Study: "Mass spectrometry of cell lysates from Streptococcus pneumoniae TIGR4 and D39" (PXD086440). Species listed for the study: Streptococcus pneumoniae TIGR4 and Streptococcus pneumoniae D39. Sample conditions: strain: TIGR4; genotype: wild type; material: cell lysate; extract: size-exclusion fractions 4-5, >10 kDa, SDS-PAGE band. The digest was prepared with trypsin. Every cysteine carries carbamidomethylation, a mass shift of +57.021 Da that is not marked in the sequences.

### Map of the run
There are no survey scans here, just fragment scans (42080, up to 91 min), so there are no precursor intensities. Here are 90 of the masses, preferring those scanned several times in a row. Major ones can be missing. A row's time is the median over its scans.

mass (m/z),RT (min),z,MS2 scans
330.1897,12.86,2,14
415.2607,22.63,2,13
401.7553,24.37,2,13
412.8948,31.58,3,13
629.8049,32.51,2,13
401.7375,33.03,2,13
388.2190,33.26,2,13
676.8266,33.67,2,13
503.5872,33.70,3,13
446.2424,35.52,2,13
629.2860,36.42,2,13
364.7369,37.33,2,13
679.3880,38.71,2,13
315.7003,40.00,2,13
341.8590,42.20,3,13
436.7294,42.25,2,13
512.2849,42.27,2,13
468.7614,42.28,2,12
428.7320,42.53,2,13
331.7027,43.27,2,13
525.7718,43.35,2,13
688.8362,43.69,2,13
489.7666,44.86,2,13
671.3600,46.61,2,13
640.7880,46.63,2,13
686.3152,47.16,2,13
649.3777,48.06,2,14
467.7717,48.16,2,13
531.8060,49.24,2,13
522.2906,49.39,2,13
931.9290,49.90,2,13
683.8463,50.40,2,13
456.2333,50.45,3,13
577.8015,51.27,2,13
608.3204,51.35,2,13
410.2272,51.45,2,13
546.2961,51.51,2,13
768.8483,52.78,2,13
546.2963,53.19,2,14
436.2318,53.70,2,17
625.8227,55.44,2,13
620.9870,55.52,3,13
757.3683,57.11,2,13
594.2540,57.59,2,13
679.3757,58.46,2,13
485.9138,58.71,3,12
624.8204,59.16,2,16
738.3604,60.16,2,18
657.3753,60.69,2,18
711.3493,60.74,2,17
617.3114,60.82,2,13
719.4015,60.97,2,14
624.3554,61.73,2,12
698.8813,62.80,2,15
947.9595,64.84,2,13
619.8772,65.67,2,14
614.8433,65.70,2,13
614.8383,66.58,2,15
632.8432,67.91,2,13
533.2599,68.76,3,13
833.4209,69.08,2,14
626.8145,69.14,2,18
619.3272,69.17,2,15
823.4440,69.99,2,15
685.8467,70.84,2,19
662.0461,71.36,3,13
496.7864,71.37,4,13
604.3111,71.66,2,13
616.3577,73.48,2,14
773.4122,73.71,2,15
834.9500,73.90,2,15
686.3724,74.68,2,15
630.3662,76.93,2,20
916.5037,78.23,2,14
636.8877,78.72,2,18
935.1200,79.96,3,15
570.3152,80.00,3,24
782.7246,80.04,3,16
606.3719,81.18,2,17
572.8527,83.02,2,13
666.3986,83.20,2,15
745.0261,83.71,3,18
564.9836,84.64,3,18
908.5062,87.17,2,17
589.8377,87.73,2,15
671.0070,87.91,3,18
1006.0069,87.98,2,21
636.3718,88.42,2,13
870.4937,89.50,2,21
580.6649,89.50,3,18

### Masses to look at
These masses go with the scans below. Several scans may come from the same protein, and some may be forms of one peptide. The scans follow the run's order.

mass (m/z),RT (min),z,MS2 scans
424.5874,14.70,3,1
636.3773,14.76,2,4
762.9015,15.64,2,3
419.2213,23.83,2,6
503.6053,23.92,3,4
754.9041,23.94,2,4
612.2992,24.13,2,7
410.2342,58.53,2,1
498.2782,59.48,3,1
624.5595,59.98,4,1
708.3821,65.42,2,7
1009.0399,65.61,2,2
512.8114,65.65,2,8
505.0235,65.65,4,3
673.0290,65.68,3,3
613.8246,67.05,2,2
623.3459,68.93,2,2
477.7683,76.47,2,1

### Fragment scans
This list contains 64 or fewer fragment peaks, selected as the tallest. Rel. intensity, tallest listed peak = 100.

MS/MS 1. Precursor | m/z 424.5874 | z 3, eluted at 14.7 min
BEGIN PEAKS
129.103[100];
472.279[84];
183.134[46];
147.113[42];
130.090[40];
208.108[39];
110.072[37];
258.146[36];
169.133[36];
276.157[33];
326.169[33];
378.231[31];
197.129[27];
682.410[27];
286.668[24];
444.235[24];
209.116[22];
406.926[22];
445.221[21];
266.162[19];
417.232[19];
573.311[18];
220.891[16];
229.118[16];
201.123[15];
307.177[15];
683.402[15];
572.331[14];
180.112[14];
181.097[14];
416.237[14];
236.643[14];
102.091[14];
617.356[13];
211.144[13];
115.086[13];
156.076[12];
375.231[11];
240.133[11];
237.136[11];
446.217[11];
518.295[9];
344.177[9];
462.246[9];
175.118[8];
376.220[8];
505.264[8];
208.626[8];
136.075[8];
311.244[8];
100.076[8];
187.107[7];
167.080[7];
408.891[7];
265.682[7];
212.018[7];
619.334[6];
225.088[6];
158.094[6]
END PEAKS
Sequence: QPVHKPLPVEK, near certain
Annotation:
mz,ion
110.072,immonium H
129.103,y1-H2O+
147.113,y1+
208.108,b2-H2O+
236.643,y4++
258.146,y2-H2O+
276.157,y2+
286.668,b5-H2O++
307.177,b3-H2O+
375.231,y3+
444.235,b4-H2O+
445.221,b4-NH3+
462.246,b4+
472.279,y4+
572.331,b5-H2O+
573.311,b5-NH3+
682.410,y6+

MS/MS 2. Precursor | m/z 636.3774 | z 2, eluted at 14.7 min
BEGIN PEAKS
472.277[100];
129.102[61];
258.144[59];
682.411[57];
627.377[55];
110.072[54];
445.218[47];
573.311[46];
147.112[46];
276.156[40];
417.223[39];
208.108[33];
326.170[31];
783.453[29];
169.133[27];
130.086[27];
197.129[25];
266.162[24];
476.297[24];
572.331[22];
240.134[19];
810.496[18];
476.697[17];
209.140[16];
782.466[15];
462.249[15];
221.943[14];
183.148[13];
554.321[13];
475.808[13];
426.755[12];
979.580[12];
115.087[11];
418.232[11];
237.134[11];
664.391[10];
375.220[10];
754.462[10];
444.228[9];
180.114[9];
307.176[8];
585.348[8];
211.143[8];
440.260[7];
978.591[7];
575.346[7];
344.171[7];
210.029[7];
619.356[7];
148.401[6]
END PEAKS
Same neutral mass as scan 1, in a different charge state and at about the same time. Shared peaks include scan 1's b4+, y1+, y2+, y4+ and y6+.
Sequence: QPVHKPLPVEK, near certain
Annotation:
mz,ion
110.072,immonium H
129.102,y1-H2O+
130.086,y1-NH3+
147.112,y1+
169.133,internal PV-CO
183.148,internal PL-CO
197.129,internal PV
208.108,b2-H2O+
209.140,internal VH-CO
211.143,internal PL
237.134,internal VH
258.144,y2-H2O+
266.162,internal HK
276.156,y2+
307.176,b3-H2O+
326.170,internal PVE
375.220,y3+
440.260,b8-H2O++
444.228,b4-H2O+
445.218,b4-NH3+
462.249,b4+
472.277,y4+
476.297,internal HKPL
554.321,b10-H2O++
572.331,b5-H2O+
573.311,b5-NH3+
627.377,p-H2O++
664.391,y6-H2O+
682.411,y6+
782.466,b7-H2O+
783.453,b7-NH3+
810.496,y7+
978.591,b9-H2O+
979.580,b9-NH3+

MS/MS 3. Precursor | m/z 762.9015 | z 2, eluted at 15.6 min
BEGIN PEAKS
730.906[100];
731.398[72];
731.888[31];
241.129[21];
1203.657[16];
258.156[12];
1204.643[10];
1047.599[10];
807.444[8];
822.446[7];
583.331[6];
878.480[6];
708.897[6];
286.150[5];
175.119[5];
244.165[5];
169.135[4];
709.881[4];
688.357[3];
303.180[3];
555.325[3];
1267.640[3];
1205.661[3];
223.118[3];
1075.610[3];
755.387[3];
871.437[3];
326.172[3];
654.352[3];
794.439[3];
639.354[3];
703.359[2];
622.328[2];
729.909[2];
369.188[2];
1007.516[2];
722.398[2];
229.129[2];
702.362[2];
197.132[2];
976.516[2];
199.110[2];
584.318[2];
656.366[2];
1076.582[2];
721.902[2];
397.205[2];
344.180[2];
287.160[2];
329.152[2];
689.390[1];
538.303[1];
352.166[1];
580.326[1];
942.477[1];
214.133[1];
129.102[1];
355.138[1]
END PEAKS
Sequence: TRPVEAPAPGVM(+15.99)QR, near certain
Annotation:
mz,ion
175.119,y1+
241.129,b2-NH3+
258.156,b2+
286.150,y2-NH3+
303.180,y2+
538.303,b11++
555.325,a5+
583.331,b5+
639.354,y6-CH4SO+
654.352,b6+
703.359,y6+
730.906,p-CH4SO++
807.444,y8-CH4SO+
822.446,b8+
871.437,y8+
878.480,y9-CH4SO+
942.477,y9+
976.516,b10+
1047.599,a11+
1075.610,b11+
1267.640,y12+

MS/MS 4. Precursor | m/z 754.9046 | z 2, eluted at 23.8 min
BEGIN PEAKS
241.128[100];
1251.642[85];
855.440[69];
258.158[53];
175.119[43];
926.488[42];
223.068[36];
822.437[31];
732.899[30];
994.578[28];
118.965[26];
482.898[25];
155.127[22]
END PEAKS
Relative to scan 3, this peptide measures about 15.99 Da lighter. Shared peaks include scan 3's b2+, b8+ and y1+. Shifted by that mass: that scan's y8+ to 855.440, y9+ to 926.488, y12+ to 1251.642.
Sequence: TRPVEAPAPGVMQR, very likely
Annotation:
mz,ion
175.119,y1+
241.128,b2-NH3+
258.158,b2+
822.437,b8+
855.440,y8+
926.488,y9+
1251.642,y12+

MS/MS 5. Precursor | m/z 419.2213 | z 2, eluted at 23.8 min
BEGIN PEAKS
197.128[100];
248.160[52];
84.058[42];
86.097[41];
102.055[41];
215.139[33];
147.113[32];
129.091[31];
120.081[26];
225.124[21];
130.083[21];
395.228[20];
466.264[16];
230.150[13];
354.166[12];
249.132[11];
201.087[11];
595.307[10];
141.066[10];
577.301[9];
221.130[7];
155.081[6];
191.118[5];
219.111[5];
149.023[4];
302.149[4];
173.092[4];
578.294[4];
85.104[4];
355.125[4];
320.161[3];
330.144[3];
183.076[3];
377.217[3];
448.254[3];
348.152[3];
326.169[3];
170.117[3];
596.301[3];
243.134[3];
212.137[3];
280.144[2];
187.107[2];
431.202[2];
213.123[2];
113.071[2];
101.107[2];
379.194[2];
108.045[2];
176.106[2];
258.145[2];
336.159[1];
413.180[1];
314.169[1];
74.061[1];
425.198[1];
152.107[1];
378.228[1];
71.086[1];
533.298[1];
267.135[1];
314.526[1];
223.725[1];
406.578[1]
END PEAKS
Sequence: ELEAFTK, near certain
Annotation:
mz,ion
74.061,immonium T
86.097,immonium L/I
101.107,immonium K
102.055,a1+
120.081,immonium F
147.113,y1+
173.092,internal EA-CO
183.076,internal EA-H2O
191.118,internal AF-CO
201.087,internal EA
215.139,a2+
219.111,internal AF
225.124,b2-H2O+
230.150,y2-H2O+
243.134,b2+
248.160,y2+
302.149,internal AFT-H2O
314.169,internal LEA
320.161,internal AFT
354.166,b3-H2O+
377.217,y3-H2O+
395.228,y3+
425.198,b4-H2O+
448.254,y4-H2O+
466.264,y4+
577.301,y5-H2O+
595.307,y5+

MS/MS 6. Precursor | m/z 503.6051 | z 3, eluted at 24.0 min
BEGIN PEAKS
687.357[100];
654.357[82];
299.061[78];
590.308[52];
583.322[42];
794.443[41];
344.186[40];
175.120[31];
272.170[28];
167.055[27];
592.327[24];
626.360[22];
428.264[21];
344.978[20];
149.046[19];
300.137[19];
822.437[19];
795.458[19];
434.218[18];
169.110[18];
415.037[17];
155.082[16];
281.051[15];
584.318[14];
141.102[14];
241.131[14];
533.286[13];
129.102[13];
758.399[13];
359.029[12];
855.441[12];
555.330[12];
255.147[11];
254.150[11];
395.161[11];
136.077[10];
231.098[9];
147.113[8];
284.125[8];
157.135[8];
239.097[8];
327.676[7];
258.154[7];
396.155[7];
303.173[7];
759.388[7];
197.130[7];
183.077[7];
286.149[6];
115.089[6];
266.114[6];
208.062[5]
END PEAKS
The same neutral mass as scan 4, at another charge and at about the same time. Recurring here: that scan's b2+, b8+, y1+ and y8+.
Sequence: TRPVEAPAPGVMQR, near certain
Annotation:
mz,ion
155.082,internal PG
175.120,y1+
197.130,internal PV
241.131,b2-NH3+
254.150,internal PGV
258.154,b2+
286.149,y2-NH3+
303.173,y2+
327.676,b6++
344.186,y6++
434.218,y3+
533.286,y4+
583.322,b5+
590.308,y5+
626.360,a6+
654.357,b6+
687.357,y6+
758.399,y7+
822.437,b8+
855.441,y8+

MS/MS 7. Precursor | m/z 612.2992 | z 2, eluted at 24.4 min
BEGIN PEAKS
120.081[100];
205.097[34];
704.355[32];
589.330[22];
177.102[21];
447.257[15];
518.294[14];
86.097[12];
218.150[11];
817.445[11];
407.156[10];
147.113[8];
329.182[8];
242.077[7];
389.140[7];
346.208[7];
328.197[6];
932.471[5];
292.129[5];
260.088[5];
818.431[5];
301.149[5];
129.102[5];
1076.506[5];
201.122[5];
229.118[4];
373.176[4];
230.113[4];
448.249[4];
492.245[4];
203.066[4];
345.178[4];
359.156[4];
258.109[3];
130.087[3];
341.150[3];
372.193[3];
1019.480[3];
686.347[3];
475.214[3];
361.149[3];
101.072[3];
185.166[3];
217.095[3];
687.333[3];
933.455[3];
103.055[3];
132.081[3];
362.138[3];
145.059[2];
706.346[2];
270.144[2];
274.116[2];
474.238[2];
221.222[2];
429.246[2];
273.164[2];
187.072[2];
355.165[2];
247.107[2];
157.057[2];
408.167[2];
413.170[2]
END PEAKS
Sequence: FGSDLDAATQAK, near certain
Annotation:
mz,ion
86.097,immonium L/I
101.072,immonium Q
120.081,immonium F
129.102,y1-H2O+
130.087,y1-NH3+
145.059,internal GS
147.113,y1+
177.102,a2+
187.072,internal DA
201.122,y2-NH3+
203.066,internal SD
205.097,b2+
218.150,y2+
229.118,internal DL
230.113,internal TQ
242.077,internal GSD-H2O
258.109,internal DAA
260.088,internal GSD
274.116,b3-H2O+
292.129,b3+
301.149,internal ATQ
328.197,y3-H2O+
329.182,y3-NH3+
346.208,y3+
359.156,internal DAAT
389.140,b4-H2O+
407.156,b4+
429.246,y4-H2O+
447.257,y4+
518.294,y5+
589.330,y6+
686.347,y7-H2O+
687.333,y7-NH3+
704.355,y7+
817.445,y8+
932.471,y9+
1076.506,y11+

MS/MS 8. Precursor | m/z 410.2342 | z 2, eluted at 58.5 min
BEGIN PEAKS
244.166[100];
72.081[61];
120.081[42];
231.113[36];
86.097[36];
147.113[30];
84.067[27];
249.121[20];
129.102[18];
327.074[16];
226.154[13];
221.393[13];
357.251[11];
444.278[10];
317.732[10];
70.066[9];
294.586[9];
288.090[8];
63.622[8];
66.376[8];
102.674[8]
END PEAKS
Sequence: EFVSLPK, near certain
Annotation:
mz,ion
70.066,immonium P
72.081,immonium V
86.097,immonium L/I
120.081,immonium F
129.102,y1-H2O+
147.113,y1+
226.154,y2-H2O+
244.166,y2+
249.121,a2+
357.251,y3+
444.278,y4+

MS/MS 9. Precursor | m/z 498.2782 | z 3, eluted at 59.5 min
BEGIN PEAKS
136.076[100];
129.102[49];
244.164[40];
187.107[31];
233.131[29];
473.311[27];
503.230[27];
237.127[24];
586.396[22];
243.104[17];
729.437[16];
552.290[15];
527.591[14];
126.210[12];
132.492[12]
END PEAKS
Sequence: M(+15.99)INQIYQLTKPK, very likely
Annotation:
mz,ion
129.102,y1-H2O+
136.076,immonium Y
233.131,a2+
244.164,y2+
473.311,y4+
503.230,b4+
586.396,y5+

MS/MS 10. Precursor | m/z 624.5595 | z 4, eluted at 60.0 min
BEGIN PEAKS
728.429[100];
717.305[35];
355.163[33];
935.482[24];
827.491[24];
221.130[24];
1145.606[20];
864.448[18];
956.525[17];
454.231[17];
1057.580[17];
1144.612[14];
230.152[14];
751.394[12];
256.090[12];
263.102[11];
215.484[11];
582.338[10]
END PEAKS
Sequence: unassigned

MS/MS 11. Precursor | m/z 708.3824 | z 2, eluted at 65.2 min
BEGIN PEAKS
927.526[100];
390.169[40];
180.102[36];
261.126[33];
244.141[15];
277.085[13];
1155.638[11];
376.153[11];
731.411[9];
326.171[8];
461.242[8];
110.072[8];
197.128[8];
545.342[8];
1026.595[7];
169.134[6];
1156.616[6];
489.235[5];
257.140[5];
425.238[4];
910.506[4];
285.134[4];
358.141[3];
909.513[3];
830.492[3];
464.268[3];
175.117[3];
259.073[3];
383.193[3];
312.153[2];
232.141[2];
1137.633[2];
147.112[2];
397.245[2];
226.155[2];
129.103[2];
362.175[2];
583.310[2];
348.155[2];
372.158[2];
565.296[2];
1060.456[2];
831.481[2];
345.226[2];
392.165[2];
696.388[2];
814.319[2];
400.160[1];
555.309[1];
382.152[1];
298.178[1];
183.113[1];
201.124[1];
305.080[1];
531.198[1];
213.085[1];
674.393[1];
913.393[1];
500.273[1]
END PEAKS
Sequence: IM(+15.99)EVPVGESLIGR, near certain
Annotation:
mz,ion
175.117,y1+
183.113,internal SL-H2O
197.128,b2-CH4SO+
201.124,internal SL
232.141,y2+
259.073,internal M(+15.99)E-H2O
261.126,b2+
277.085,internal M(+15.99)E
326.171,b3-CH4SO+
345.226,y3+
358.141,internal M(+15.99)EV-H2O
362.175,a3+
372.158,b3-H2O+
376.153,internal M(+15.99)EV
383.193,internal PVGE
390.169,b3+
425.238,b4-CH4SO+
461.242,a4+
464.268,y9++
489.235,b4+
545.342,y5+
583.310,internal PVGESL
674.393,y6+
731.411,y7+
909.513,y9-H2O+
910.506,y9-NH3+
927.526,y9+
1026.595,y10+
1137.633,y11-H2O+
1155.638,y11+

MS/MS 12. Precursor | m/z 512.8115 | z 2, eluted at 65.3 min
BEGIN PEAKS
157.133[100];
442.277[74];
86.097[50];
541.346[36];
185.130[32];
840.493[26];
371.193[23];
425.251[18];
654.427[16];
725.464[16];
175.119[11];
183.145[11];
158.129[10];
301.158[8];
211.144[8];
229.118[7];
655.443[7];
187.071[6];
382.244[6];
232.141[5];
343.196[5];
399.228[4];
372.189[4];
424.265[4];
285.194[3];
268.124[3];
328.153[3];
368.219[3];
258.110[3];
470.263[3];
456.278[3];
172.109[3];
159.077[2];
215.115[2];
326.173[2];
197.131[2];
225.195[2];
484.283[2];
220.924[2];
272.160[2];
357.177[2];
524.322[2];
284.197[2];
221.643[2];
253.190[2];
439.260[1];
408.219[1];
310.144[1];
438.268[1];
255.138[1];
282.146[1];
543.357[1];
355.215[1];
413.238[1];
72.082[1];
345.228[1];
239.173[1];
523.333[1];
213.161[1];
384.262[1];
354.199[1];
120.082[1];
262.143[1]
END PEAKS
Sequence: AIDALVPIGR, near certain
Annotation:
mz,ion
72.082,immonium V
86.097,immonium L/I
157.133,a2+
159.077,internal DA-CO
175.119,y1+
185.130,b2+
187.071,internal DA
211.144,internal PI
213.161,internal LV
215.115,y2-NH3+
229.118,internal ID
232.141,y2+
272.160,a3+
282.146,b3-H2O+
284.197,internal ALV
343.196,a4+
345.228,y3+
371.193,b4+
413.238,internal IDAL
424.265,y4-H2O+
425.251,y4-NH3+
442.277,y4+
456.278,a5+
484.283,b5+
524.322,y5-NH3+
541.346,y5+
654.427,y6+
725.464,y7+
840.493,y8+

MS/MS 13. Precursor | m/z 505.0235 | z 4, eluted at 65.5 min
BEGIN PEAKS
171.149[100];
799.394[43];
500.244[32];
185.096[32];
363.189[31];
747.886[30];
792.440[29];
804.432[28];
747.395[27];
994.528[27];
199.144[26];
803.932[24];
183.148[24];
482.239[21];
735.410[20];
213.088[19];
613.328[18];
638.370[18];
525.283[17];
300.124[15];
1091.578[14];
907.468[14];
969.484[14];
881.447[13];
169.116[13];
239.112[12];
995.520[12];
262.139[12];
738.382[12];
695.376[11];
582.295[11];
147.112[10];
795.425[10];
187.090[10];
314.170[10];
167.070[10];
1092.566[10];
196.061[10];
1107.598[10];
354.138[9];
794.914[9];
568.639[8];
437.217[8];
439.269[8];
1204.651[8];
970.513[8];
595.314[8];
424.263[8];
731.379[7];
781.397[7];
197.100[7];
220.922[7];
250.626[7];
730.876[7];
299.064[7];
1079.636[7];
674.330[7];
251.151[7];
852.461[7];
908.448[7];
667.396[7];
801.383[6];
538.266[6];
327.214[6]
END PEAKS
Sequence: VVDPLGRPVDGLGEIHTDK, near certain
Annotation:
mz,ion
147.112,y1+
171.149,a2+
199.144,b2+
213.088,internal DP
239.112,internal HT
250.626,y4++
251.151,internal IH
262.139,y2+
314.170,b3+
327.214,internal LGR
354.138,internal HTD
363.189,y3+
424.263,internal PLGR
482.239,y4-H2O+
500.244,y4+
568.639,y16+++
595.314,y5-H2O+
613.328,y5+
738.382,y14-H2O++
747.395,y14++
794.914,y15-H2O++
795.425,y15-NH3++
799.394,y7+
803.932,y15++
804.432,y15++ iso1
852.461,y16++

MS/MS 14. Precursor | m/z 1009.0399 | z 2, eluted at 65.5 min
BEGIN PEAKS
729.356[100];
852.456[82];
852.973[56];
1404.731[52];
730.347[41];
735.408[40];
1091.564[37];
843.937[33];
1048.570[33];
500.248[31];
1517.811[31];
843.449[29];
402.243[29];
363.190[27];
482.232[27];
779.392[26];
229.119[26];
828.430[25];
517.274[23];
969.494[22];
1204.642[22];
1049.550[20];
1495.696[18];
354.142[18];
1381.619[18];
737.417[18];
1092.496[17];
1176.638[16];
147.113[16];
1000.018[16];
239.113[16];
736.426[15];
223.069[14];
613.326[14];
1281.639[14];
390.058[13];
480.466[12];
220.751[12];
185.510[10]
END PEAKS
Same neutral mass as scan 13, at another charge and at about the same time. Shared peaks include that scan's y1+, y3+, y4+, y5+ and y16++.
Sequence: VVDPLGRPVDGLGEIHTDK, very likely
Annotation:
mz,ion
147.113,y1+
239.113,internal HT
363.190,y3+
482.232,y4-H2O+
500.248,y4+
613.326,y5+
737.417,b7+
843.449,y16-H2O++
843.937,y16-NH3++
852.456,y16++
969.494,y9+
1000.018,p-H2O++
1048.570,b10+
1404.731,b14+
1517.811,b15+

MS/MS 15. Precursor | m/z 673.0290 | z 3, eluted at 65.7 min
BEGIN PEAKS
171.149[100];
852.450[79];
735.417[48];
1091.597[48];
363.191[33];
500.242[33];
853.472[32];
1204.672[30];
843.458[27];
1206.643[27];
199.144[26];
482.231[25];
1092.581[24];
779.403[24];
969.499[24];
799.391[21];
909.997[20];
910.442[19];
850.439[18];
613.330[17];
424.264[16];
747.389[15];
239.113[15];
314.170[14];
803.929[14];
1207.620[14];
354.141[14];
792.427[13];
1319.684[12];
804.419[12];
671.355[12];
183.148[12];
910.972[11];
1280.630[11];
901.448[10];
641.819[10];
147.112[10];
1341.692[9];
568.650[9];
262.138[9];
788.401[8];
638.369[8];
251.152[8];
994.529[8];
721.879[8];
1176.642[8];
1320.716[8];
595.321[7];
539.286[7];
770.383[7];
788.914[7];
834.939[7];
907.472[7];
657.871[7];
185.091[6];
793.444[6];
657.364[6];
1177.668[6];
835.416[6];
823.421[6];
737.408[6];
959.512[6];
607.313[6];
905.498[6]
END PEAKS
Same neutral mass as scan 14, in a different charge state and at about the same time. Recurring here: scan 14's y1+, y3+, y4+, y5+, y9+ and y16++.
Sequence: VVDPLGRPVDGLGEIHTDK, near certain
Annotation:
mz,ion
147.112,y1+
171.149,a2+
199.144,b2+
239.113,internal HT
251.152,internal IH
262.138,y2+
314.170,b3+
354.141,internal HTD
363.191,y3+
424.264,internal PLGR
482.231,y4-H2O+
500.242,y4+
595.321,y5-H2O+
613.330,y5+
747.389,y14++
799.391,y7+
803.929,y15++
843.458,y16-H2O++
852.450,y16++
901.448,y17-NH3++
959.512,y18++
969.499,y9+
1280.630,y12+

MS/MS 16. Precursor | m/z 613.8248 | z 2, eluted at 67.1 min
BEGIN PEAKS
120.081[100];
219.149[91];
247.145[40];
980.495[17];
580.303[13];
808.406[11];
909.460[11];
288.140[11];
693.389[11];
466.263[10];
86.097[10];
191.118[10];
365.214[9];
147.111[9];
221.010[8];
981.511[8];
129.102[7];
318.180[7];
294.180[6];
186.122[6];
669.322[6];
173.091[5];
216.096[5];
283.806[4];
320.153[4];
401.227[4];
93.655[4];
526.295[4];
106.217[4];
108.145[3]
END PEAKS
Sequence: VFATDLNTAFK, near certain
Annotation:
mz,ion
86.097,immonium L/I
120.081,immonium F
129.102,y1-H2O+
147.111,y1+
173.091,internal AT
216.096,internal NT
219.149,a2+
247.145,b2+
294.180,y2+
318.180,b3+
365.214,y3+
466.263,y4+
580.303,y5+
693.389,y6+
808.406,y7+
909.460,y8+
980.495,y9+

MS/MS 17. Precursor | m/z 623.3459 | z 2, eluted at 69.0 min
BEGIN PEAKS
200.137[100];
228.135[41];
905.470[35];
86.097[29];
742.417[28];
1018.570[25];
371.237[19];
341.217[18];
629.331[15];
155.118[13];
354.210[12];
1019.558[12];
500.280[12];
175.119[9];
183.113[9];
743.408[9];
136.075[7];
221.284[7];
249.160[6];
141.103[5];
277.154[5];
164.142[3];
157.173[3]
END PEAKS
Sequence: NILYLEEPVR, near certain
Annotation:
mz,ion
86.097,immonium L/I
136.075,immonium Y
175.119,y1+
200.137,a2+
228.135,b2+
249.160,internal LY-CO
277.154,internal LY
341.217,b3+
354.210,y3-NH3+
371.237,y3+
500.280,y4+
629.331,y5+
742.417,y6+
905.470,y7+
1018.570,y8+

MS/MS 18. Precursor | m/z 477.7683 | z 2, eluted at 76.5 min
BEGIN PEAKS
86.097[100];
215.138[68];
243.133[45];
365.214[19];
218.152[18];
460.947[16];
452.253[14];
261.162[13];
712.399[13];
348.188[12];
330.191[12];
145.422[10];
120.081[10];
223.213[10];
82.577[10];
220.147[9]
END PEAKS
Sequence: LELFSFAK, near certain
Annotation:
mz,ion
86.097,immonium L/I
120.081,immonium F
215.138,a2+
218.152,y2+
243.133,b2+
348.188,y3-NH3+
365.214,y3+
452.253,y4+
712.399,y6+

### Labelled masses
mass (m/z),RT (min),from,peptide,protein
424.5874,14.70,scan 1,QPVHKPLPVEK,atpA
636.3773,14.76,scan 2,QPVHKPLPVEK,atpA
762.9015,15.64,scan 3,TRPVEAPAPGVM(+15.99)QR,atpA
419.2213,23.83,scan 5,ELEAFTK,atpA
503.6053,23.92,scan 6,TRPVEAPAPGVMQR,atpA
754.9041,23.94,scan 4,TRPVEAPAPGVMQR,atpA
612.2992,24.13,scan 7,FGSDLDAATQAK,atpA
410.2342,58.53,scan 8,EFVSLPK,tarJ
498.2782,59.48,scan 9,M(+15.99)INQIYQLTKPK,tarJ
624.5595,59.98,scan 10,unlabelled,-
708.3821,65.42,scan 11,IM(+15.99)EVPVGESLIGR,atpA
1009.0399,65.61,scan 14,VVDPLGRPVDGLGEIHTDK,atpA
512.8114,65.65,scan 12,AIDALVPIGR,atpA
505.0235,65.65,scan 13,VVDPLGRPVDGLGEIHTDK,atpA
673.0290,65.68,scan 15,VVDPLGRPVDGLGEIHTDK,atpA
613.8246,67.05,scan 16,VFATDLNTAFK,tarJ
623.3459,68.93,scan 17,NILYLEEPVR,tarJ
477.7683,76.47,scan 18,LELFSFAK,tarJ

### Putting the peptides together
- Scans 1, 2, 3, 4, 5, 6, 7, 11, 12, 13, 14 and 15: 7 peptides of ATP synthase subunit alpha (atpA, Q97PT4). These scans cover residues 94-139, 152-161, 391-409 and 422-432 of its 501 residues.
- Scans 8, 9, 16, 17 and 18: 5 peptides of Ribulose-5-phosphate reductase (tarJ, Q8DPI3). These scans cover residues 7-18, 127-133, 209-216, 312-321 and 329-339 of its 346 residues.